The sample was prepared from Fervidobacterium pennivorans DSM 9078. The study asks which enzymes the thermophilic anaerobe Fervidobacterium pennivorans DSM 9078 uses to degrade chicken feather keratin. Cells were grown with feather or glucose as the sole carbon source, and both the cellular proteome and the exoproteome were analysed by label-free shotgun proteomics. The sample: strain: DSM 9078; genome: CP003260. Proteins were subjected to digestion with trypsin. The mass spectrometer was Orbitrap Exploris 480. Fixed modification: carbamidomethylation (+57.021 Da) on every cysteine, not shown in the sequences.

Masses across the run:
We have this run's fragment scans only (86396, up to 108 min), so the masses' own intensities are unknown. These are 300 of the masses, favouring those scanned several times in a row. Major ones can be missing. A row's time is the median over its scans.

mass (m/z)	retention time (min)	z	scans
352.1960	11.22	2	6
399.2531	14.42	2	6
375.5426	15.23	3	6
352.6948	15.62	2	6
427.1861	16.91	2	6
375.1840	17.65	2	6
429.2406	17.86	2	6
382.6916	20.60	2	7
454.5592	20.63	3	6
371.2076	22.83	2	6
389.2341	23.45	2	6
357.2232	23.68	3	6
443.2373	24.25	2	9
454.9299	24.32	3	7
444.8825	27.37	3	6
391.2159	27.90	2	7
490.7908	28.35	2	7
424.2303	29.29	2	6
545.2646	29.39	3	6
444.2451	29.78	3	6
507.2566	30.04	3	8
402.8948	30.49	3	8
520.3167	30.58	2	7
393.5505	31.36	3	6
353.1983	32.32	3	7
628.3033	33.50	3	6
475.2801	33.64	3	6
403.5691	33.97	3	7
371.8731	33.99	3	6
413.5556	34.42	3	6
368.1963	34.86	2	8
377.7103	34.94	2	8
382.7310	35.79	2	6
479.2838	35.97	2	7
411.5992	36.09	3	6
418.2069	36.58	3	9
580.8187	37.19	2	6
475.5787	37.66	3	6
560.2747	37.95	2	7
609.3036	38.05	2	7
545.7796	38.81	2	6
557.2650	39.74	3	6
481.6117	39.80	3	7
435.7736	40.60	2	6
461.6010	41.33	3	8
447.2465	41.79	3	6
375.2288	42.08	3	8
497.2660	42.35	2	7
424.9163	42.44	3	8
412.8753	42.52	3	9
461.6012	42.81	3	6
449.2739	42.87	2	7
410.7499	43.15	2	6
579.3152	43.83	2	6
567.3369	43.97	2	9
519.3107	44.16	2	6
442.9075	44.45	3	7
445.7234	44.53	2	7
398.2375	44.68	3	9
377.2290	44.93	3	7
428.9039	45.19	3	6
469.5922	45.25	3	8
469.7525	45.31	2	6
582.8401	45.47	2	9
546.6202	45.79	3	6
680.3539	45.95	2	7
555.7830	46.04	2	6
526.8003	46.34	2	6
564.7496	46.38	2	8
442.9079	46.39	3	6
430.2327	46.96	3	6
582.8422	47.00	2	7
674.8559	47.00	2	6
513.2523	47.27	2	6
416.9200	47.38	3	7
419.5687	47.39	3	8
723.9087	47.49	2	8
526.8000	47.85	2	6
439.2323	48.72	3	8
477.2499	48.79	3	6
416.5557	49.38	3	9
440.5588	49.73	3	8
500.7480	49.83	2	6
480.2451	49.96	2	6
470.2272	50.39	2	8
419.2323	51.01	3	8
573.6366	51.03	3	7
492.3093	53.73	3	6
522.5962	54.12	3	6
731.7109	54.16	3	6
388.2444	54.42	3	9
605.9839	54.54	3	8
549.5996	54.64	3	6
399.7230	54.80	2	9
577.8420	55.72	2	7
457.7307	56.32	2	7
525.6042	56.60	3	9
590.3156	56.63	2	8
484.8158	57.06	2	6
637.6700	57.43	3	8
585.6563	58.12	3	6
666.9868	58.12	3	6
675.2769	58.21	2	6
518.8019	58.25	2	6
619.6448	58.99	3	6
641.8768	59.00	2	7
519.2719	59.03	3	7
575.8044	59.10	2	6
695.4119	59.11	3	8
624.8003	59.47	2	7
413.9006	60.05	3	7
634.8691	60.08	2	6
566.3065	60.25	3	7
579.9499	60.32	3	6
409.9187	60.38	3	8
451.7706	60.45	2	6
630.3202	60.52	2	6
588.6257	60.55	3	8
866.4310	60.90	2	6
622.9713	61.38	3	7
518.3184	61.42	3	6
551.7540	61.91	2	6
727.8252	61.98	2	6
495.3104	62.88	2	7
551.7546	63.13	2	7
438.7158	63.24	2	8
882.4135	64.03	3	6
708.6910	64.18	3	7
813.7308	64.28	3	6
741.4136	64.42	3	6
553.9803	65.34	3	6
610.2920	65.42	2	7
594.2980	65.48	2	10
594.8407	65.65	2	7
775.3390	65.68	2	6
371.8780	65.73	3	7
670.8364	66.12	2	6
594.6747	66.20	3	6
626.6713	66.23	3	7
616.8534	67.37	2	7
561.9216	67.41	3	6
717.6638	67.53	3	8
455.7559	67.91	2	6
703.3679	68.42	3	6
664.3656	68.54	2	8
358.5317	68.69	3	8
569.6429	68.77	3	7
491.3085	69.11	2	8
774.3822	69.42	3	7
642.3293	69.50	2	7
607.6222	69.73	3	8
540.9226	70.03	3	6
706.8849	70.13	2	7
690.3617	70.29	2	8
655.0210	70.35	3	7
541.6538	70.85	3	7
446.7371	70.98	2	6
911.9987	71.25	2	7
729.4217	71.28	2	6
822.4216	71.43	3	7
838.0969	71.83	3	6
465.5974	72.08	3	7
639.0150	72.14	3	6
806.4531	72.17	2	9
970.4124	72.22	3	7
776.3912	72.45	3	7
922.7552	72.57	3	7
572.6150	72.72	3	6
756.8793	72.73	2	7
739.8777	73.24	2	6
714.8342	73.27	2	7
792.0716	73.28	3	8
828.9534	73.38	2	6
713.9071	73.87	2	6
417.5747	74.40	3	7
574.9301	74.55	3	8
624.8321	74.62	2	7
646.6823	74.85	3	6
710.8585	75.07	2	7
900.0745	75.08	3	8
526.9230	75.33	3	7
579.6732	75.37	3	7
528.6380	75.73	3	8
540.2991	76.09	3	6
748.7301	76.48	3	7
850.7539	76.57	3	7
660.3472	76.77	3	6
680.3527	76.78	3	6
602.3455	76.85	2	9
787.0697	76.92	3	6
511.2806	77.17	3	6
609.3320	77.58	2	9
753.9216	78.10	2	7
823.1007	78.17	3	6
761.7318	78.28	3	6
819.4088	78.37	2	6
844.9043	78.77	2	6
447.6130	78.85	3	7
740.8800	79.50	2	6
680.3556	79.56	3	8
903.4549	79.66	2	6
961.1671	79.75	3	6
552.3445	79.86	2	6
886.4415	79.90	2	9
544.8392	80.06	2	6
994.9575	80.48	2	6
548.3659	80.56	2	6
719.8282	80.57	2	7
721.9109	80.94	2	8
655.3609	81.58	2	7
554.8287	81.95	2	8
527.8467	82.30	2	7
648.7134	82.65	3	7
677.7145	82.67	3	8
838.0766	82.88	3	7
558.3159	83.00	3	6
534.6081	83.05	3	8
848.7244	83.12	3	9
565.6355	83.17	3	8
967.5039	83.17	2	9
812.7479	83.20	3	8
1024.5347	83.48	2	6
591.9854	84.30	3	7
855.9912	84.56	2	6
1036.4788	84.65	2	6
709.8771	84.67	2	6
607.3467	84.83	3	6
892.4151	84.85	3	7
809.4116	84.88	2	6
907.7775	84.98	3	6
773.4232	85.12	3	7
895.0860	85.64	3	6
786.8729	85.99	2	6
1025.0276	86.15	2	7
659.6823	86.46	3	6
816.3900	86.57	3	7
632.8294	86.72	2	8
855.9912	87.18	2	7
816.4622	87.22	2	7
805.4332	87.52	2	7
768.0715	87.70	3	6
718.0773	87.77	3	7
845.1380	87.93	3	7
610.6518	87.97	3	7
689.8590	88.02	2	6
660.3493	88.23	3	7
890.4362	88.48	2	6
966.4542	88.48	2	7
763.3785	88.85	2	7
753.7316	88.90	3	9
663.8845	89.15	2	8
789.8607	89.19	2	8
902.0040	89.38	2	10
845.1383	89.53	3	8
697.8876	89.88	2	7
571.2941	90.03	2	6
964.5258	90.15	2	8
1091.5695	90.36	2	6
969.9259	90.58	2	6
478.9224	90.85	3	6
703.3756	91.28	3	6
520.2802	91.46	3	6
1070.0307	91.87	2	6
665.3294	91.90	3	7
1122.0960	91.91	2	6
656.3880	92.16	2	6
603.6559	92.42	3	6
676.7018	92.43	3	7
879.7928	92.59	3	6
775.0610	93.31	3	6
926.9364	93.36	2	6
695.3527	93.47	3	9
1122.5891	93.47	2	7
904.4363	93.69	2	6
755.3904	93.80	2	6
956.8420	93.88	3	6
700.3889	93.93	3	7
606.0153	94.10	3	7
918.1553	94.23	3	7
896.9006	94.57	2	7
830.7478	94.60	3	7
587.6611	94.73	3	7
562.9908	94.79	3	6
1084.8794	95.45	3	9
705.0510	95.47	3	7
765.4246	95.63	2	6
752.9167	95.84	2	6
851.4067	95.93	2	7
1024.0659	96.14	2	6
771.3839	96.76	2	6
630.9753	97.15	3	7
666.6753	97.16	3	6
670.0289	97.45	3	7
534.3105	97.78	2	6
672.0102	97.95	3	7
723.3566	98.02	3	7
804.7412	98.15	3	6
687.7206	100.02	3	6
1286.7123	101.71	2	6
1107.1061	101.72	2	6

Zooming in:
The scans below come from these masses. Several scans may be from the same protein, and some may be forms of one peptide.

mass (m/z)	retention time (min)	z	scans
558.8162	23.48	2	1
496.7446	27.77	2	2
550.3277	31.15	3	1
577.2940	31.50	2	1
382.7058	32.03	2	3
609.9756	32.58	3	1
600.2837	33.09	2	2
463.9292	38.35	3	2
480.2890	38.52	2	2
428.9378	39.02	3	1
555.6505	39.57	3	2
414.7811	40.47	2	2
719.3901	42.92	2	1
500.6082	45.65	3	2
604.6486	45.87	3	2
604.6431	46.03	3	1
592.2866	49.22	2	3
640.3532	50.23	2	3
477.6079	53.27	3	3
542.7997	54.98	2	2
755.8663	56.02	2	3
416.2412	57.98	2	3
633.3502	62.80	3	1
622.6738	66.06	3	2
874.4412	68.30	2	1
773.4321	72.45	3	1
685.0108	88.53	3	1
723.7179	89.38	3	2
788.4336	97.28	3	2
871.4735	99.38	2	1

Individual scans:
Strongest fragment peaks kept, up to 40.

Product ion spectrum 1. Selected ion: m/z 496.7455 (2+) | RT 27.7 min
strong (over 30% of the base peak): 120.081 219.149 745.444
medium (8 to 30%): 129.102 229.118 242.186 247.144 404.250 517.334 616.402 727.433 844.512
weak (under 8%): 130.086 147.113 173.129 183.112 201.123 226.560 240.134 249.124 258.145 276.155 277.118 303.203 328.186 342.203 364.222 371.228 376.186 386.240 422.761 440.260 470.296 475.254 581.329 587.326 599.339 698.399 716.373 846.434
Proposed sequence: FEEFHGVK
Probability: 98%
Other contenders: none
From: ATPase with chaperone activity, ATP-binding subunit (Ferpe_0227, H9UA35)
Assigned peaks:
* 120.081 = imm F
* 129.102 = y1-H2O
* 130.086 = y1-NH3
* 147.113 = y1
* 249.124 = a2
* 277.118 = b2
* 303.203 = y3
* 440.260 = y4
* 587.326 = y5
* 716.373 = y6
Further peaks fit a co-eluting peptide: FVEVIKEK, charge 2, m/z 496.29; its peaks: b2 247.144, y2 276.155, b3 376.186, y3 404.250, b4 475.254, y4 517.334, y5 616.402, y6 745.444, y7 844.512

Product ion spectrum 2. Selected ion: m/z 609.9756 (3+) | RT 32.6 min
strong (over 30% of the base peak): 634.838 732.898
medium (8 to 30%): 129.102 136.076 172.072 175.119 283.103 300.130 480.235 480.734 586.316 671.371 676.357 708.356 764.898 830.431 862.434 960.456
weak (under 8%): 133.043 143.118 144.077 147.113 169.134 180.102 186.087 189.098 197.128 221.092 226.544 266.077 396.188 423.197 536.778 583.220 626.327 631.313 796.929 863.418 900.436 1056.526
Proposed sequence: NGQLM(ox)PVIGRDNEVNR
Probability: 99%
Other contenders: none
From: ATPase with chaperone activity, ATP-binding subunit (Ferpe_0227, H9UA35)
Assigned peaks:
* 144.077 = a2
* 169.134 = internal-PV-CO
* 172.072 = b2
* 175.119 = y1
* 186.087 = internal-GQ
* 197.128 = internal-PV
* 283.103 = b3-NH3
* 300.130 = b3
* 396.188 = b4-NH3
* 480.235 = y8^2+
* 480.734 = y8^2+ iso1
* 536.778 = y9^2+
* 586.316 = y10^2+
* 626.327 = y11-NH3^2+
* 631.313 = y5
* 634.838 = y11^2+
* 676.357 = y12-CH4SO^2+
* 708.356 = y12^2+
* 732.898 = y13-CH4SO^2+
* 764.898 = y13^2+

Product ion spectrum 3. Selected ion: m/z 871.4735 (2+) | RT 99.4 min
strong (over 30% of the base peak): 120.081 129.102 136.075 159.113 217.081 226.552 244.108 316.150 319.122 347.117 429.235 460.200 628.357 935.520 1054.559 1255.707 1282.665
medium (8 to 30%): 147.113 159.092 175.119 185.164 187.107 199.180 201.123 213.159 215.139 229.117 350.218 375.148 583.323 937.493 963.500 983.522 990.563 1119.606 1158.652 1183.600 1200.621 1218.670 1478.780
Proposed sequence: TDVILFIDELHTVVGA
Probability: 80%
Other contenders: something unlisted (20%)
From: ATPase with chaperone activity, ATP-binding subunit (Ferpe_0227, H9UA35), if the peptide is right
Assigned peaks:
* 120.081 = imm F
* 217.081 = b2
* 316.150 = b3
* 429.235 = b4
* 583.323 = y6
* 1200.621 = y11
* 1478.780 = b13-H2O

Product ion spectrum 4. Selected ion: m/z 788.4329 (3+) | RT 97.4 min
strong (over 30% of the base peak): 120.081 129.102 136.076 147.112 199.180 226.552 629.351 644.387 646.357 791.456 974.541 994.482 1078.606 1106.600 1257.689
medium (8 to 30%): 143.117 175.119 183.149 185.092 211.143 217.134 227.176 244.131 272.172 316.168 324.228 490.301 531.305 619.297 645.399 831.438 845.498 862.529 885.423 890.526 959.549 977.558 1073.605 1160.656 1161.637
Proposed sequence: RFQVIFVSEPSVEETIEILK
Probability: 99%
Other contenders: none
From: ATPase with chaperone activity, ATP-binding subunit (Ferpe_0227, H9UA35)
Assigned peaks:
* 120.081 = imm F
* 129.102 = y1-H2O
* 147.112 = y1
* 185.092 = internal-PS
* 199.180 = internal-IL-CO
* 227.176 = internal-IL
* 531.305 = b4
* 629.351 = y11^2+
* 644.387 = b5
* 791.456 = b6
* 845.498 = y7
* 862.529 = a7
* 890.526 = b7
* 959.549 = b8-H2O
* 974.541 = y8
* 977.558 = b8
* 1073.605 = y9
* 1078.606 = a9
* 1106.600 = b9
* 1257.689 = y11

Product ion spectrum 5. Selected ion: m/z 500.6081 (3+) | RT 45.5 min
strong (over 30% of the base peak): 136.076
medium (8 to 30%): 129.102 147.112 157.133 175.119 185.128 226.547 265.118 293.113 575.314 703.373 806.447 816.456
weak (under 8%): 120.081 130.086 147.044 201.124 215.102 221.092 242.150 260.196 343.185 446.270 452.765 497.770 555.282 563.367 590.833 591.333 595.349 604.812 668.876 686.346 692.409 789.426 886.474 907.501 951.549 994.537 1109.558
Proposed sequence: YGVTQDKLYTAIK
Probability: 99%
Other contenders: none
From: ATPase with chaperone activity, ATP-binding subunit (Ferpe_0227, H9UA35)
Assigned peaks:
* 129.102 = y1-H2O
* 130.086 = y1-NH3
* 136.076 = imm Y
* 147.112 = y1
* 221.092 = b2
* 260.196 = y2
* 590.833 = y10^2+
* 591.333 = y10^2+ iso1
* 595.349 = y5
* 668.876 = y12^2+
* 951.549 = y8

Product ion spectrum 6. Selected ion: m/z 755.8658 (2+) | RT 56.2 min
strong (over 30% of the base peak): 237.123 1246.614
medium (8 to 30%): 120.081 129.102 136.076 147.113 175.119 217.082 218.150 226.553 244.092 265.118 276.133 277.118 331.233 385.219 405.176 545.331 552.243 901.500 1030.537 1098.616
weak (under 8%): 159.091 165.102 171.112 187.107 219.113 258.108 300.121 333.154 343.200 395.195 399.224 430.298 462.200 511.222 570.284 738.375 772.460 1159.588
Proposed sequence: TYSEEENIDVLAK
Probability: 99%
Other contenders: none
From: ATPase with chaperone activity, ATP-binding subunit (Ferpe_0227, H9UA35)
Assigned peaks:
* 129.102 = y1-H2O
* 136.076 = imm Y
* 147.113 = y1
* 217.082 = internal-SE
* 218.150 = y2
* 237.123 = a2
* 244.092 = internal-EN
* 265.118 = b2
* 331.233 = y3
* 399.224 = internal-DVLA
* 430.298 = y4
* 545.331 = y5
* 772.460 = y7
* 901.500 = y8
* 1030.537 = y9
* 1159.588 = y10
* 1246.614 = y11

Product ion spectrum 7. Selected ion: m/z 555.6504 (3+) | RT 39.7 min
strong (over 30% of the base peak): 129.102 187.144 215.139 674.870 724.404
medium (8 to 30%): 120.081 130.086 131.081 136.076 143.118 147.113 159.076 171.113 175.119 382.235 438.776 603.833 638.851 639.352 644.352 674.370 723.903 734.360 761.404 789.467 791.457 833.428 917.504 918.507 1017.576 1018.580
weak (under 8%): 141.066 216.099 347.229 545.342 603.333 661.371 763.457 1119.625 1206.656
Proposed sequence: FKRPVYIGEEVTVK
Probability: 90%
Other contenders: none
From: Acyl dehydratase (Ferpe_0542, H9UAY7)
Assigned peaks:
* 120.081 = imm F
* 129.102 = y1-H2O
* 130.086 = y1-NH3
* 136.076 = imm Y
* 147.113 = y1
* 215.139 = y4-NH3^2+
* 347.229 = y3
* 761.404 = y7
* 763.457 = a6
* 791.457 = b6

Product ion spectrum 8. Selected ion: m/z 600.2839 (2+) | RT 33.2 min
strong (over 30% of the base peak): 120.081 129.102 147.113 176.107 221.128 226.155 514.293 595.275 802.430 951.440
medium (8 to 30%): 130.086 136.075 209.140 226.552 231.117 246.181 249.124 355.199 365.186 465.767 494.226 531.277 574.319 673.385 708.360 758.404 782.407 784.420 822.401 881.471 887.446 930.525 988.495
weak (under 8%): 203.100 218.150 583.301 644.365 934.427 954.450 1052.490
Proposed sequence: FTENLTEM(ox)AK
Probability: 99%
Other contenders: none
From: ATPase with chaperone activity, ATP-binding subunit (Ferpe_0227, H9UA35)
Assigned peaks:
* 120.081 = imm F
* 129.102 = y1-H2O
* 130.086 = y1-NH3
* 147.113 = y1
* 218.150 = y2
* 221.128 = a2
* 249.124 = b2
* 365.186 = y3
* 494.226 = y4
* 531.277 = y5-CH4SO
* 595.275 = y5
* 644.365 = y6-CH4SO
* 708.360 = y6
* 758.404 = y7-CH4SO
* 822.401 = y7
* 887.446 = y8-CH4SO
* 934.427 = y8-NH3
* 951.440 = y8
* 988.495 = y9-CH4SO
* 1052.490 = y9

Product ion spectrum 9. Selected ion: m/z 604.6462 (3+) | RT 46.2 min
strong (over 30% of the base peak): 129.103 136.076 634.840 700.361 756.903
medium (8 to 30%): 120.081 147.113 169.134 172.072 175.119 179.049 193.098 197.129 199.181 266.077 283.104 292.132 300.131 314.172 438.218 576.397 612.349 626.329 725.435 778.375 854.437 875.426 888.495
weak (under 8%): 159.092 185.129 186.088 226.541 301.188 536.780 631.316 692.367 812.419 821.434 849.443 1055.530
Against scan 2, this peptide measures about 15.99 Da lighter. Shared peaks include that scan's b2, b3, y1, y5, y9^2+ and y11^2+. Moved by the same mass, divided by the ion's charge: that scan's y12^2+ to 700.361, y13^2+ to 756.903.
Proposed sequence: NGQLMPVIGRDNEVNR
Probability: 99%
Other contenders: none
From: ATPase with chaperone activity, ATP-binding subunit (Ferpe_0227, H9UA35)
Assigned peaks:
* 169.134 = internal-PV-CO
* 172.072 = b2
* 175.119 = y1
* 186.088 = internal-GQ
* 197.129 = internal-PV
* 283.104 = b3-NH3
* 300.131 = b3
* 536.780 = y9^2+
* 626.329 = y11-NH3^2+
* 631.316 = y5
* 634.840 = y11^2+
* 700.361 = y12^2+
* 756.903 = y13^2+
* 812.419 = y14-NH3^2+
* 849.443 = y15^2+
* 1055.530 = y9-NH3

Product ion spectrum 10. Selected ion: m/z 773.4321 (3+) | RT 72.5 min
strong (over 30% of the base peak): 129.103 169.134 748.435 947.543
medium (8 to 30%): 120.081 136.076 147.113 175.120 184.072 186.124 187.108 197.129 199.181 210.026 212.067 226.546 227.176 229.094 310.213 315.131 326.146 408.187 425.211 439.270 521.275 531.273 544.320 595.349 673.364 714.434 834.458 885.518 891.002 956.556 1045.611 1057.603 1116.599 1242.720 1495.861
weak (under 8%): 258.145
Proposed sequence: NNPVLIGDPGVGKTAIVEGLAQR
Probability: 99%
Other contenders: none
From: ATPase with chaperone activity, ATP-binding subunit (Ferpe_0227, H9UA35)
Assigned peaks:
* 169.134 = internal-PV-CO
* 175.120 = y1
* 186.124 = internal-GK
* 197.129 = internal-PV
* 199.181 = internal-LI-CO
* 212.067 = b2-NH3
* 227.176 = internal-LI
* 229.094 = b2
* 310.213 = internal-PVL
* 326.146 = b3
* 408.187 = b4-NH3
* 425.211 = b4
* 439.270 = internal-PGVGK
* 521.275 = b5-NH3
* 544.320 = y5
* 595.349 = internal-PVLIGD
* 673.364 = y6
* 748.435 = y15^2+
* 834.458 = y17^2+
* 885.518 = y8
* 891.002 = y18^2+
* 947.543 = y19^2+
* 956.556 = y9
* 1045.611 = y21^2+
* 1057.603 = y10
* 1242.720 = y12
* 1495.861 = y15

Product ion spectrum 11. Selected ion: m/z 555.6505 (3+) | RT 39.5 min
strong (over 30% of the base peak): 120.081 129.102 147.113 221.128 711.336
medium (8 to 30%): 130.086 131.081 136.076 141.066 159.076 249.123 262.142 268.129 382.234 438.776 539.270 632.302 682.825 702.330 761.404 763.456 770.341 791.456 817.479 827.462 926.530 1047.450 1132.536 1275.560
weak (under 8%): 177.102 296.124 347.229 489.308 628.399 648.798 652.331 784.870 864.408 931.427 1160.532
The same precursor as scan 7 and at about the same time. The peaks in common include scan 7's b6, y1, y3 and y7.
Proposed sequence: FKRPVYIGEEVTVK
Probability: 90%
Other contenders: none
From: Acyl dehydratase (Ferpe_0542, H9UAY7)
Assigned peaks:
* 120.081 = imm F
* 129.102 = y1-H2O
* 130.086 = y1-NH3
* 136.076 = imm Y
* 147.113 = y1
* 347.229 = y3
* 628.399 = b5
* 761.404 = y7
* 763.456 = a6
* 791.456 = b6

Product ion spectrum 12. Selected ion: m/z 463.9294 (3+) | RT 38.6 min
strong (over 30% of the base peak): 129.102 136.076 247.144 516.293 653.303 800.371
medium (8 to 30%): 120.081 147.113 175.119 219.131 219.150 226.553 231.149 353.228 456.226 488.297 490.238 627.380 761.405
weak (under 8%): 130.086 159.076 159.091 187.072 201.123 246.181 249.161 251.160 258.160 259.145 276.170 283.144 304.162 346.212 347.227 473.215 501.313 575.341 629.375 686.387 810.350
Relative to scan 7, the neutral mass is about 275.16 Da lighter. Shared peaks include scan 7's y1, y3 and y7. Moved by the same mass: scan 7's b6 to 516.293 (b4 here).
Proposed sequence: RPVYIGEEVTVK
Probability: 99%
Other contenders: none
From: Acyl dehydratase (Ferpe_0542, H9UAY7)
Assigned peaks:
* 129.102 = y1-H2O
* 130.086 = y1-NH3
* 136.076 = imm Y
* 147.113 = y1
* 246.181 = y2
* 347.227 = y3
* 353.228 = b3
* 488.297 = a4
* 516.293 = b4
* 575.341 = y5
* 629.375 = b5
* 686.387 = b6
* 761.405 = y7

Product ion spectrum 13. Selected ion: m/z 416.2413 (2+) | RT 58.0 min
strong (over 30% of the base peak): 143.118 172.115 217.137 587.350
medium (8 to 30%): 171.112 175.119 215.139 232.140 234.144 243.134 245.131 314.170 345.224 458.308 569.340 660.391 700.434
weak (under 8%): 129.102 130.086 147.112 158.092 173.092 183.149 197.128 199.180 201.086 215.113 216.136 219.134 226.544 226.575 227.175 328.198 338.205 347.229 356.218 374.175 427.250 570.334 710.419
Proposed sequence: MIEILGR
Probability: 99%
Other contenders: none
From: ATPase with chaperone activity, ATP-binding subunit (Ferpe_0227, H9UA35)
Assigned peaks:
* 143.118 = internal-LG-CO
* 158.092 = y1-NH3
* 171.112 = internal-LG
* 175.119 = y1
* 199.180 = internal-IL-CO
* 215.113 = y2-NH3
* 215.139 = internal-IE-CO
* 217.137 = a2
* 227.175 = internal-IL
* 232.140 = y2
* 243.134 = internal-IE
* 245.131 = b2
* 328.198 = y3-NH3
* 338.205 = internal-IEI-H2O
* 345.224 = y3
* 356.218 = internal-IEI
* 374.175 = b3
* 458.308 = y4
* 569.340 = y5-H2O
* 587.350 = y5
* 700.434 = y6

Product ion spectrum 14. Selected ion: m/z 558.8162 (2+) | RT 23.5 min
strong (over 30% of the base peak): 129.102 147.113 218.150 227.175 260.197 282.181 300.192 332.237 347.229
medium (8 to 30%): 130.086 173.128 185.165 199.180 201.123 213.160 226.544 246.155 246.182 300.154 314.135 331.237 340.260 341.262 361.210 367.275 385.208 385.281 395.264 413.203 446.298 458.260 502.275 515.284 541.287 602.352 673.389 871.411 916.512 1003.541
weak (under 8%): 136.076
Proposed sequence: ISDKAIEAAAK
Probability: 99%
Other contenders: none
From: ATPase with chaperone activity, ATP-binding subunit (Ferpe_0227, H9UA35)
Assigned peaks:
* 129.102 = y1-H2O
* 130.086 = y1-NH3
* 147.113 = y1
* 173.128 = a2
* 201.123 = b2
* 218.150 = y2
* 385.208 = internal-AIEA
* 502.275 = y10^2+
* 515.284 = b5
* 602.352 = y6
* 673.389 = y7
* 916.512 = y9
* 1003.541 = y10

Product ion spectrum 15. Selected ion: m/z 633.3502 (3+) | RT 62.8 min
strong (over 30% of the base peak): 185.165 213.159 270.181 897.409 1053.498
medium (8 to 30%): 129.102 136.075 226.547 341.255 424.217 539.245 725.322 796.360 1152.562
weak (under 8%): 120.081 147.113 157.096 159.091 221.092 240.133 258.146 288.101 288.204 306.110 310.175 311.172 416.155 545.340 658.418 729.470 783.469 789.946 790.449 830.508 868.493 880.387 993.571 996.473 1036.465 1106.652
Relative to scan 5, this peptide measures about 398.23 Da heavier. Recurring here: scan 5's b2. Shifted by that mass, divided by the ion's charge: scan 5's y1 to 545.340 (y4 here), y2 to 658.418 (y5 here), y5 to 993.571 (y8 here), y10^2+ to 789.946 (y13^2+ here).
Proposed sequence: YGVTQDKLYTAIKELR
Probability: 90%
Other contenders: none
From: ATPase with chaperone activity, ATP-binding subunit (Ferpe_0227, H9UA35)
Assigned peaks:
* 136.075 = imm Y
* 221.092 = b2
* 288.204 = y2
* 545.340 = y4
* 658.418 = y5
* 789.946 = y13^2+
* 790.449 = y13^2+ iso1
* 830.508 = y7
* 993.571 = y8
* 1106.652 = y9
* 1152.562 = b10-NH3
Further peaks fit a co-eluting peptide: IVGVTAWDNYK, charge 2, m/z 633.33; its peaks: y1 147.113, b2 213.159, b3 270.181, y2 310.175, y3 424.217, y4 539.245, y5 725.322, y6 796.360, y7 897.409, y8 996.473, y9 1053.498

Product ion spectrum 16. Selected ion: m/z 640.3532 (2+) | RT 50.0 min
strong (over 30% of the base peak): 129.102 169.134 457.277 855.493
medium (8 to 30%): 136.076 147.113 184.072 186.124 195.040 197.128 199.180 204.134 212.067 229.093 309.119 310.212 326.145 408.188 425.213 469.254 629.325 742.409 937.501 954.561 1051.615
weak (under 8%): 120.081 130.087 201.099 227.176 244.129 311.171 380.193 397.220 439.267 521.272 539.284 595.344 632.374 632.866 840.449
Against scan 10, the neutral mass is about 1038.58 Da lighter. Shared peaks include that scan's b2, b3 and b4. Moved by the same mass: that scan's y12 to 204.134 (y2 here), y15 to 457.277 (y5 here).
Proposed sequence: NNPVLIGDPGVGK
Probability: 99%
Other contenders: none
From: ATPase with chaperone activity, ATP-binding subunit (Ferpe_0227, H9UA35)
Assigned peaks:
* 129.102 = y1-H2O
* 130.087 = y1-NH3
* 147.113 = y1
* 169.134 = internal-PV-CO
* 186.124 = y2-H2O
* 197.128 = internal-PV
* 199.180 = internal-LI-CO
* 201.099 = a2
* 204.134 = y2
* 212.067 = b2-NH3
* 227.176 = internal-LI
* 229.093 = b2
* 309.119 = b3-NH3
* 310.212 = internal-PVL
* 311.171 = internal-NPV
* 326.145 = b3
* 397.220 = a4
* 408.188 = b4-NH3
* 425.213 = b4
* 457.277 = y5
* 521.272 = b5-NH3
* 595.344 = internal-PVLIGD
* 629.325 = y7
* 742.409 = y8
* 855.493 = y9
* 954.561 = y10
* 1051.615 = y11

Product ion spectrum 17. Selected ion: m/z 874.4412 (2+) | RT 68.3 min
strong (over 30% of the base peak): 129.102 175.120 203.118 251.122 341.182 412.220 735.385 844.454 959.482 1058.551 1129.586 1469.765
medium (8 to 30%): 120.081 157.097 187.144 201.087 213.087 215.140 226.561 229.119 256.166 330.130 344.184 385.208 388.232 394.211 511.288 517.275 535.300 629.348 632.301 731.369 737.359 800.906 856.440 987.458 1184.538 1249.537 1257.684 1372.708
Proposed sequence: FMPDKAVDLVDEAAAR
Probability: 99%
Other contenders: none
From: ATPase with chaperone activity, ATP-binding subunit (Ferpe_0227, H9UA35)
Assigned peaks:
* 120.081 = imm F
* 175.120 = y1
* 201.087 = internal-EA
* 213.087 = internal-PD
* 229.119 = internal-DL
* 251.122 = a2
* 341.182 = internal-PDK
* 388.232 = y4
* 412.220 = internal-PDKA
* 511.288 = internal-PDKAV
* 517.275 = y5
* 629.348 = y12^2+
* 632.301 = y6
* 731.369 = y7
* 735.385 = y14^2+
* 800.906 = y15^2+
* 844.454 = y8
* 959.482 = y9
* 1058.551 = y10
* 1129.586 = y11
* 1257.684 = y12
* 1372.708 = y13
* 1469.765 = y14

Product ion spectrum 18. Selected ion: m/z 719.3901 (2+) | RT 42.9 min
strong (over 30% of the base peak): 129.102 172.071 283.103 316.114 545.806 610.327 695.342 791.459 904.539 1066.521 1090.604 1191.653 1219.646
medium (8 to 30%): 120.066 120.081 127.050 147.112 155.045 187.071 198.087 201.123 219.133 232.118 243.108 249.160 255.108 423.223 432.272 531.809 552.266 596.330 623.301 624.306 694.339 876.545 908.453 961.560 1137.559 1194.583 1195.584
Proposed sequence: FKRPVYIGEEVT
Probability: 98%
Other contenders: none
From: Acyl dehydratase (Ferpe_0542, H9UAY7)
Assigned peaks:
* 120.066 = y1
* 120.081 = imm F
* 201.123 = y2-H2O
* 219.133 = y2
* 316.114 = internal-GEE
* 432.272 = b3
* 545.806 = b9^2+
* 610.327 = b10^2+
* 791.459 = b6
* 876.545 = a7
* 904.539 = b7
* 961.560 = b8
* 1090.604 = b9
* 1191.653 = a10
* 1219.646 = b10

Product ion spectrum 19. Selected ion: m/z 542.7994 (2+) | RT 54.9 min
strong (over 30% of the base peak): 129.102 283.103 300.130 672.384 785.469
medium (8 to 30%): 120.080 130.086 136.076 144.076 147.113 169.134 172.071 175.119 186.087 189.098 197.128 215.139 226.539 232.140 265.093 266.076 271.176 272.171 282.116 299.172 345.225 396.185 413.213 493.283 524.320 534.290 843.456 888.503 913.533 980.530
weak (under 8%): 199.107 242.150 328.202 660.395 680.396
Relative to scan 9, this peptide measures about 727.33 Da lighter. Recurring here: that scan's b2, b3 and y1. Moved by the same mass, divided by the ion's charge: that scan's y11^2+ to 271.176 (y5^2+ here).
Proposed sequence: NGQLMPVIGR
Probability: 99%
Other contenders: none
From: ATPase with chaperone activity, ATP-binding subunit (Ferpe_0227, H9UA35)
Assigned peaks:
* 144.076 = a2
* 169.134 = internal-PV-CO
* 172.071 = b2
* 175.119 = y1
* 186.087 = internal-GQ
* 197.128 = internal-PV
* 232.140 = y2
* 242.150 = internal-QL
* 271.176 = y5^2+
* 282.116 = b3-H2O
* 283.103 = b3-NH3
* 299.172 = internal-GQL
* 300.130 = b3
* 345.225 = y3
* 396.185 = b4-NH3
* 413.213 = b4
* 524.320 = y5-NH3
* 534.290 = parent-NH3^2+
* 672.384 = y6
* 785.469 = y7
* 913.533 = y8

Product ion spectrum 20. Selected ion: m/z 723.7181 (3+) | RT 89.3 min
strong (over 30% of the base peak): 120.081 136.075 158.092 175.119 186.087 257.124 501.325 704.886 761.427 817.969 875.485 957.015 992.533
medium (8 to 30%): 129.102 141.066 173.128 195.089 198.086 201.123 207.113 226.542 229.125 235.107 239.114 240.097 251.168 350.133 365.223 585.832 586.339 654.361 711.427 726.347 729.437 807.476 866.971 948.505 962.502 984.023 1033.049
Proposed sequence: NAAYDILTHLNVDIDGLRR
Probability: 99%
Other contenders: none
From: ATPase with chaperone activity, ATP-binding subunit (Ferpe_0227, H9UA35)
Assigned peaks:
* 136.075 = imm Y
* 158.092 = a2
* 175.119 = y1
* 186.087 = b2
* 207.113 = internal-AY-CO
* 235.107 = internal-AY
* 239.114 = b3-H2O
* 240.097 = b3-NH3
* 251.168 = y4^2+
* 257.124 = b3
* 350.133 = internal-AYD
* 365.223 = y6^2+
* 501.325 = y4
* 585.832 = y10^2+
* 586.339 = y10^2+ iso1
* 654.361 = y11^2+
* 704.886 = y12^2+
* 711.427 = y6-H2O
* 729.437 = y6
* 761.427 = y13^2+
* 817.969 = y14^2+
* 866.971 = y15-NH3^2+
* 875.485 = y15^2+
* 948.505 = y16-NH3^2+
* 957.015 = y16^2+
* 984.023 = y17-NH3^2+
* 992.533 = y17^2+

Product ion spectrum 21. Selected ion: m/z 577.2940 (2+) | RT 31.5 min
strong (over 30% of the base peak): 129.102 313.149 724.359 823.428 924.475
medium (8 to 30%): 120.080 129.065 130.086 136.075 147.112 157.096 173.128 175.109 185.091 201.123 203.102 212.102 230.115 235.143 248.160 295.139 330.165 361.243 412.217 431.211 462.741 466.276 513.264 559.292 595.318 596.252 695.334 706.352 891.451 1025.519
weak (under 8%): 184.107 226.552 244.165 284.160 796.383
Proposed sequence: GATTVEEYRK
Probability: 99%
Other contenders: none
From: ATPase with chaperone activity, ATP-binding subunit (Ferpe_0227, H9UA35)
Assigned peaks:
* 129.065 = b2
* 129.102 = y1-H2O
* 130.086 = y1-NH3
* 136.075 = imm Y
* 147.112 = y1
* 173.128 = internal-TV-CO
* 175.109 = internal-TT-CO
* 185.091 = internal-TT-H2O
* 201.123 = internal-TV
* 203.102 = internal-TT
* 212.102 = b3-H2O
* 230.115 = b3
* 313.149 = b4-H2O
* 330.165 = internal-TVE
* 412.217 = y6^2+
* 431.211 = internal-TTVE
* 462.741 = y7^2+
* 466.276 = y3
* 513.264 = y8^2+
* 595.318 = y4
* 706.352 = y5-H2O
* 724.359 = y5
* 823.428 = y6
* 924.475 = y7
* 1025.519 = y8

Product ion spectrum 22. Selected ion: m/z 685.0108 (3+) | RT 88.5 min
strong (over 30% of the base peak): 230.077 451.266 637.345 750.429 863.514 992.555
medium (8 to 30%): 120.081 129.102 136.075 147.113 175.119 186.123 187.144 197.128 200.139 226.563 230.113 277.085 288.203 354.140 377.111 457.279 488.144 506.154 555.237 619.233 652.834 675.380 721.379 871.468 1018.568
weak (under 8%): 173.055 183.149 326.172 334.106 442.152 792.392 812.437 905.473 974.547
Proposed sequence: QNQMAPEHVLLAMLENSK
Probability: 60%
Other contenders: something unlisted (40%)
From: ATPase with chaperone activity, ATP-binding subunit (Ferpe_0227, H9UA35), if the peptide is right
Assigned peaks:
* 129.102 = y1-H2O
* 147.113 = y1
* 230.113 = y4-H2O^2+
* 354.140 = b3-NH3
* 555.237 = b5-H2O
* 792.392 = y7
* 905.473 = y8
* 1018.568 = y9
Further peaks fit a co-eluting peptide: DGGM(ox)EIIWYLR, charge 2, m/z 684.83; its peaks: b2 173.055, y1 175.119, b3 230.077, y2 288.203, b4 377.111, y3 451.266, b5 506.154, y4 637.345, y5 750.429, y6 863.514, y7 992.555

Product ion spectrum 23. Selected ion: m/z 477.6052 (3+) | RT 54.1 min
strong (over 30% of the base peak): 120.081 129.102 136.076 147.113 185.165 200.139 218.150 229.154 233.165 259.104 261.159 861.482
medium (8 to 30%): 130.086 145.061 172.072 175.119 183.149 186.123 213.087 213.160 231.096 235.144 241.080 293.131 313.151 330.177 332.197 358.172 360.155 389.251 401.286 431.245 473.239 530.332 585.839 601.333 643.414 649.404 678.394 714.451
Proposed sequence: IVSGNVPDFLKNK
Probability: 99%
Other contenders: none
From: ATPase with chaperone activity, ATP-binding subunit (Ferpe_0227, H9UA35)
Assigned peaks:
* 120.081 = imm F
* 129.102 = y1-H2O
* 130.086 = y1-NH3
* 147.113 = y1
* 185.165 = a2
* 213.160 = b2
* 259.104 = internal-SGN
* 261.159 = y2
* 358.172 = internal-VSGN
* 360.155 = internal-PDF
* 389.251 = y3
* 431.245 = y7^2+
* 473.239 = internal-PDFL
* 601.333 = internal-PDFLK
* 649.404 = y5
* 861.482 = y7
Further peaks fit a co-eluting peptide: EEAEQKAIELLR, charge 3, m/z 476.93; its peaks: y1 175.119, y3 401.286, y4 530.332, y5 643.414, y6 714.451

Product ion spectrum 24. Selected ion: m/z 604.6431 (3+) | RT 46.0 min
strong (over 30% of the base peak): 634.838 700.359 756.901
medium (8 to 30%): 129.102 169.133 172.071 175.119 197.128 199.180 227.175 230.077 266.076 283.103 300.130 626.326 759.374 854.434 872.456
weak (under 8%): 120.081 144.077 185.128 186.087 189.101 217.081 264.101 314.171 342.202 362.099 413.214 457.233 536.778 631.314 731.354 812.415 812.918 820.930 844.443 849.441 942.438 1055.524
Same precursor as scan 9 and at about the same time. Shared peaks include that scan's b3, y1, y5, y9^2+, y11^2+, y12^2+, y13^2+ and y15^2+.
Proposed sequence: NGQLMPVIGRDNEVNR
Probability: 99%
Other contenders: none
From: ATPase with chaperone activity, ATP-binding subunit (Ferpe_0227, H9UA35)
Assigned peaks:
* 144.077 = a2
* 169.133 = internal-PV-CO
* 172.071 = b2
* 175.119 = y1
* 186.087 = internal-GQ
* 197.128 = internal-PV
* 230.077 = internal-DN
* 283.103 = b3-NH3
* 300.130 = b3
* 413.214 = b4
* 536.778 = y9^2+
* 626.326 = y11-NH3^2+
* 631.314 = y5
* 634.838 = y11^2+
* 700.359 = y12^2+
* 756.901 = y13^2+
* 812.415 = y14-NH3^2+
* 812.918 = y14-NH3^2+ iso1
* 820.930 = y14^2+
* 849.441 = y15^2+
* 942.438 = y8-NH3
* 1055.524 = y9-NH3

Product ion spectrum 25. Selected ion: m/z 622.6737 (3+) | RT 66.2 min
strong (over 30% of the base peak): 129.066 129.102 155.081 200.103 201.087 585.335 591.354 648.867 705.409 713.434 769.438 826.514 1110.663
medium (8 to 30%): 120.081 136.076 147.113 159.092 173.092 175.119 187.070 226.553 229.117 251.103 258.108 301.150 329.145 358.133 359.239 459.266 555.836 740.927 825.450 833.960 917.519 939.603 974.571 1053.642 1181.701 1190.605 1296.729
Proposed sequence: GAAEGALDAGNILKPELAR
Probability: 99%
Other contenders: none
From: ATPase with chaperone activity, ATP-binding subunit (Ferpe_0227, H9UA35)
Assigned peaks:
* 129.066 = b2
* 173.092 = internal-AE-CO
* 175.119 = y1
* 187.070 = internal-EG
* 200.103 = b3
* 201.087 = internal-AE
* 229.117 = internal-LD
* 258.108 = internal-AEG
* 301.150 = a4
* 329.145 = b4
* 358.133 = internal-DAGN
* 359.239 = y3
* 555.836 = y10^2+
* 585.335 = y5
* 591.354 = y11^2+
* 648.867 = y12^2+
* 705.409 = y13^2+
* 713.434 = y6
* 740.927 = y14^2+
* 769.438 = y15^2+
* 825.450 = y16-NH3^2+
* 826.514 = y7
* 833.960 = y16^2+
* 939.603 = y8
* 1053.642 = y9
* 1110.663 = y10
* 1181.701 = y11
* 1296.729 = y12

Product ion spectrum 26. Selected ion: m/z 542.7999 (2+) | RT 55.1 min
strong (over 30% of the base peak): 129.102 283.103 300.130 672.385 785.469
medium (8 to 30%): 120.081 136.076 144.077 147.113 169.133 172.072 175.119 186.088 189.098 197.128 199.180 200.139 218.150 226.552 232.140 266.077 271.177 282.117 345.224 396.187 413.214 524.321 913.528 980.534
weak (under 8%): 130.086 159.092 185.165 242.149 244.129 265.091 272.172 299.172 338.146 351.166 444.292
Same precursor as scan 19 and at about the same time. Shared peaks include scan 19's b4, y1, y2, y3, y5^2+, y6, y7 and y8.
Proposed sequence: NGQLMPVIGR
Probability: 99%
Other contenders: none
From: ATPase with chaperone activity, ATP-binding subunit (Ferpe_0227, H9UA35)
Assigned peaks:
* 144.077 = a2
* 169.133 = internal-PV-CO
* 172.072 = b2
* 175.119 = y1
* 186.088 = internal-GQ
* 197.128 = internal-PV
* 232.140 = y2
* 242.149 = internal-QL
* 271.177 = y5^2+
* 282.117 = b3-H2O
* 283.103 = b3-NH3
* 299.172 = internal-GQL
* 300.130 = b3
* 345.224 = y3
* 396.187 = b4-NH3
* 413.214 = b4
* 444.292 = y4
* 524.321 = y5-NH3
* 672.385 = y6
* 785.469 = y7
* 913.528 = y8

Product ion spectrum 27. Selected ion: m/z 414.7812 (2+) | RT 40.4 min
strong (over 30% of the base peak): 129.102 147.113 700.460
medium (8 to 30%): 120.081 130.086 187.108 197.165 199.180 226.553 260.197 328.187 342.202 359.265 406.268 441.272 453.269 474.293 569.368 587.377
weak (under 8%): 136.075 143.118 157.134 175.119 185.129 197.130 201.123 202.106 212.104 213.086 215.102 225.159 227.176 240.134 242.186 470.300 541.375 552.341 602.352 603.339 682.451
Proposed sequence: KLIDVLK
Probability: 99%
Other contenders: none
From: ATPase with chaperone activity, ATP-binding subunit (Ferpe_0227, H9UA35)
Assigned peaks:
* 129.102 = y1-H2O
* 130.086 = y1-NH3
* 147.113 = y1
* 187.108 = internal-DV-CO
* 199.180 = internal-LI-CO
* 215.102 = internal-DV
* 225.159 = b2-NH3
* 227.176 = internal-LI
* 242.186 = b2
* 260.197 = y2
* 328.187 = internal-IDV
* 342.202 = internal-LID
* 359.265 = y3
* 406.268 = parent-NH3^2+
* 441.272 = internal-LIDV
* 453.269 = b4-NH3
* 470.300 = b4
* 474.293 = y4
* 541.375 = a5
* 552.341 = b5-NH3
* 569.368 = b5
* 587.377 = y5
* 682.451 = b6
* 700.460 = y6

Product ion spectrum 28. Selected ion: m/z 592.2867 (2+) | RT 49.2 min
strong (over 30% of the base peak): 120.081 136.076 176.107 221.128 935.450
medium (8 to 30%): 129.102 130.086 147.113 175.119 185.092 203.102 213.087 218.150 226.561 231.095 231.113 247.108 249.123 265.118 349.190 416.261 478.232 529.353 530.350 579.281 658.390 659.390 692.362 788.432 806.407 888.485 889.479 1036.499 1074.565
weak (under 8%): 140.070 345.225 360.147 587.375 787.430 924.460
Relative to scan 8, this peptide measures about 15.99 Da lighter. Shared peaks include scan 8's b2, y1 and y2. Shifted by that mass: that scan's y3 to 349.190, y4 to 478.232, y5 to 579.281, y6 to 692.362, y7 to 806.407.
Proposed sequence: FTENLTEMAK
Probability: 99%
Other contenders: none
From: ATPase with chaperone activity, ATP-binding subunit (Ferpe_0227, H9UA35)
Assigned peaks:
* 120.081 = imm F
* 129.102 = y1-H2O
* 130.086 = y1-NH3
* 147.113 = y1
* 203.102 = internal-TE-CO
* 213.087 = internal-TE-H2O
* 218.150 = y2
* 221.128 = a2
* 231.095 = internal-TE
* 231.113 = b2-H2O
* 249.123 = b2
* 349.190 = y3
* 478.232 = y4
* 579.281 = y5
* 692.362 = y6
* 806.407 = y7
* 935.450 = y8
* 1036.499 = y9
Further peaks fit a co-eluting peptide: EYTEEIAGIR, charge 2, m/z 590.80; its peaks: y1 175.119, y3 345.225, y4 416.261, y6 658.390, y7 787.430

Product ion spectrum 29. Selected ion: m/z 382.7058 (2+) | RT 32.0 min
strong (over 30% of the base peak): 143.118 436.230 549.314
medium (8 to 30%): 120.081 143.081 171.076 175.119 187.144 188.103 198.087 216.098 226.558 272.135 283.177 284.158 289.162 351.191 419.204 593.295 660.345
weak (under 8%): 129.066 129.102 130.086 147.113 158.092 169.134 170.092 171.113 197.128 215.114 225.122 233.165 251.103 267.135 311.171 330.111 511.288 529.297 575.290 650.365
Proposed sequence: NTIFGGR
Probability: 99%
Other contenders: none
From: Acyl dehydratase (Ferpe_0542, H9UAY7)
Assigned peaks:
* 120.081 = imm F
* 158.092 = y1-NH3
* 175.119 = y1
* 188.103 = a2
* 198.087 = b2-H2O
* 215.114 = y2-NH3
* 216.098 = b2
* 272.135 = y3-NH3
* 289.162 = y3
* 311.171 = b3-H2O
* 419.204 = y4-NH3
* 436.230 = y4
* 549.314 = y5
* 650.365 = y6

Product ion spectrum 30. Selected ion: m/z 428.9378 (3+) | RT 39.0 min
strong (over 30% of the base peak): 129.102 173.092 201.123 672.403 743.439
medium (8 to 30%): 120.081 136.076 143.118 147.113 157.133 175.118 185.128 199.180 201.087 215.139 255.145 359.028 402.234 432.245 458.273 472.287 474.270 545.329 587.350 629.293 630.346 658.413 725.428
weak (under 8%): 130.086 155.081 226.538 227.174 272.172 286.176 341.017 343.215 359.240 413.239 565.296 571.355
Proposed sequence: NKTILKLDLAR
Probability: 90%
Other contenders: none
From: ATPase with chaperone activity, ATP-binding subunit (Ferpe_0227, H9UA35)
Assigned peaks:
* 175.118 = y1
* 359.240 = y3
* 474.270 = y4
* 587.350 = y5

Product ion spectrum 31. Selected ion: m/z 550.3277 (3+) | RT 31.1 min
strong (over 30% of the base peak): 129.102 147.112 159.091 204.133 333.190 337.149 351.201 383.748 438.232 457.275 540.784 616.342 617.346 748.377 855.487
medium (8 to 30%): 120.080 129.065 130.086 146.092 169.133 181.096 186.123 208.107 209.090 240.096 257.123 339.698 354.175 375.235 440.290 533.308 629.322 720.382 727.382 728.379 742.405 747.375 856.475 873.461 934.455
Relative to scan 16, this peptide measures about 369.27 Da heavier. Shared peaks include that scan's y1, y2, y5, y7, y8 and y9.
Proposed sequence: KIKNNPVLIGDPGVGK
Probability: 90%
Other contenders: none
From: ATPase with chaperone activity, ATP-binding subunit (Ferpe_0227, H9UA35)
Assigned peaks:
* 129.102 = y1-H2O
* 130.086 = y1-NH3
* 147.112 = y1
* 186.123 = y2-H2O
* 204.133 = y2
* 339.698 = b6-NH3^2+
* 457.275 = y5
* 629.322 = y7
* 742.405 = y8
* 855.487 = y9

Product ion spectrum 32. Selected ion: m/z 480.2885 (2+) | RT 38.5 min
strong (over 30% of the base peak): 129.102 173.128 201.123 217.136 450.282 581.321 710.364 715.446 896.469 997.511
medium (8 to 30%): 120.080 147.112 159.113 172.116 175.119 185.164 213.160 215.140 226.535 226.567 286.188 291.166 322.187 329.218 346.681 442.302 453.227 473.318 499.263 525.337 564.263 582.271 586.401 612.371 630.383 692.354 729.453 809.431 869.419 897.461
Compared with scan 13, this peptide measures about 128.09 Da heavier. Shifted by that mass: that scan's y3 to 473.318 (y4 here), y4 to 586.401 (y5 here), y5 to 715.446 (y6 here).
Proposed sequence: MIEILGRK
Probability: 90%
Other contenders: none
From: ATPase with chaperone activity, ATP-binding subunit (Ferpe_0227, H9UA35)
Assigned peaks:
* 129.102 = y1-H2O
* 147.112 = y1
* 217.136 = a2
* 286.188 = y2-NH3
* 473.318 = y4
* 586.401 = y5
* 715.446 = y6
Further peaks fit a co-eluting peptide: KTVITSVEMFRK, charge 3, m/z 480.27; its peaks: b3 329.218, b4 442.302, y3 450.282, y4 581.321, b6 630.383, y5 710.364, b7 729.453, y6 809.431, y7 896.469, y8 997.511

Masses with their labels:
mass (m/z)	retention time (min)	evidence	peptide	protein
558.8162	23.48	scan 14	ISDKAIEAAAK	ATPase with chaperone activity, ATP-binding subunit (H9UA35)
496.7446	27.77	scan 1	FEEFHGVK	ATPase with chaperone activity, ATP-binding subunit (H9UA35)
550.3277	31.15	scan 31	KIKNNPVLIGDPGVGK	ATPase with chaperone activity, ATP-binding subunit (H9UA35)
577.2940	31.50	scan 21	GATTVEEYRK	ATPase with chaperone activity, ATP-binding subunit (H9UA35)
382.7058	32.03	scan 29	NTIFGGR	Acyl dehydratase (H9UAY7)
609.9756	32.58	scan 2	NGQLM(ox)PVIGRDNEVNR	ATPase with chaperone activity, ATP-binding subunit (H9UA35)
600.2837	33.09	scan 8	FTENLTEM(ox)AK	ATPase with chaperone activity, ATP-binding subunit (H9UA35)
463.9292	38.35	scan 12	RPVYIGEEVTVK	Acyl dehydratase (H9UAY7)
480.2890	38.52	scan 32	MIEILGRK	ATPase with chaperone activity, ATP-binding subunit (H9UA35)
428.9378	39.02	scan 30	NKTILKLDLAR	ATPase with chaperone activity, ATP-binding subunit (H9UA35)
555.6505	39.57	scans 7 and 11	FKRPVYIGEEVTVK	Acyl dehydratase (H9UAY7)
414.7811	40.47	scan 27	KLIDVLK	ATPase with chaperone activity, ATP-binding subunit (H9UA35)
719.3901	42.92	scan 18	FKRPVYIGEEVT	Acyl dehydratase (H9UAY7)
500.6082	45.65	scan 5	YGVTQDKLYTAIK	ATPase with chaperone activity, ATP-binding subunit (H9UA35)
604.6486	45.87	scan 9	NGQLMPVIGRDNEVNR	ATPase with chaperone activity, ATP-binding subunit (H9UA35)
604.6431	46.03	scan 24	NGQLMPVIGRDNEVNR	ATPase with chaperone activity, ATP-binding subunit (H9UA35)
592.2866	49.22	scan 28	FTENLTEMAK	ATPase with chaperone activity, ATP-binding subunit (H9UA35)
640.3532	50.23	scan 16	NNPVLIGDPGVGK	ATPase with chaperone activity, ATP-binding subunit (H9UA35)
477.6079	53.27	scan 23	IVSGNVPDFLKNK	ATPase with chaperone activity, ATP-binding subunit (H9UA35)
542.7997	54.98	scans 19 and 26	NGQLMPVIGR	ATPase with chaperone activity, ATP-binding subunit (H9UA35)
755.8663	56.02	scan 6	TYSEEENIDVLAK	ATPase with chaperone activity, ATP-binding subunit (H9UA35)
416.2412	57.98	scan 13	MIEILGR	ATPase with chaperone activity, ATP-binding subunit (H9UA35)
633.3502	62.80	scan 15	YGVTQDKLYTAIKELR	ATPase with chaperone activity, ATP-binding subunit (H9UA35)
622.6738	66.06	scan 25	GAAEGALDAGNILKPELAR	ATPase with chaperone activity, ATP-binding subunit (H9UA35)
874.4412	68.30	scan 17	FMPDKAVDLVDEAAAR	ATPase with chaperone activity, ATP-binding subunit (H9UA35)
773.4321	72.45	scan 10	NNPVLIGDPGVGKTAIVEGLAQR	ATPase with chaperone activity, ATP-binding subunit (H9UA35)
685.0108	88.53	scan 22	QNQMAPEHVLLAMLENSK (uncertain)	ATPase with chaperone activity, ATP-binding subunit (H9UA35), if the peptide is right
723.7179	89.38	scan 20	NAAYDILTHLNVDIDGLRR	ATPase with chaperone activity, ATP-binding subunit (H9UA35)
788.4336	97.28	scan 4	RFQVIFVSEPSVEETIEILK	ATPase with chaperone activity, ATP-binding subunit (H9UA35)
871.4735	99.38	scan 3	TDVILFIDELHTVVGA (uncertain)	ATPase with chaperone activity, ATP-binding subunit (H9UA35), if the peptide is right

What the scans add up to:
- Scans 1, 2, 4, 5, 6, 8, 9, 10, 13, 14, 15, 16, 17, 19, 20, 21, 23, 24, 25, 26, 27, 28, 30, 31 and 32: 21 peptides of ATPase with chaperone activity, ATP-binding subunit (Ferpe_0227, H9UA35). These scans cover residues 46-64, 135-150, 154-247, 264-270, 289-307, 314-323, 334-353, 359-377 and 387-402 of its 739 residues. Scans 3 and 22 may belong here too.
- Scans 7, 11, 12, 18 and 29: 4 peptides of Acyl dehydratase (Ferpe_0542, H9UAY7). These scans cover residues 45-51 and 84-97 of its 133 residues.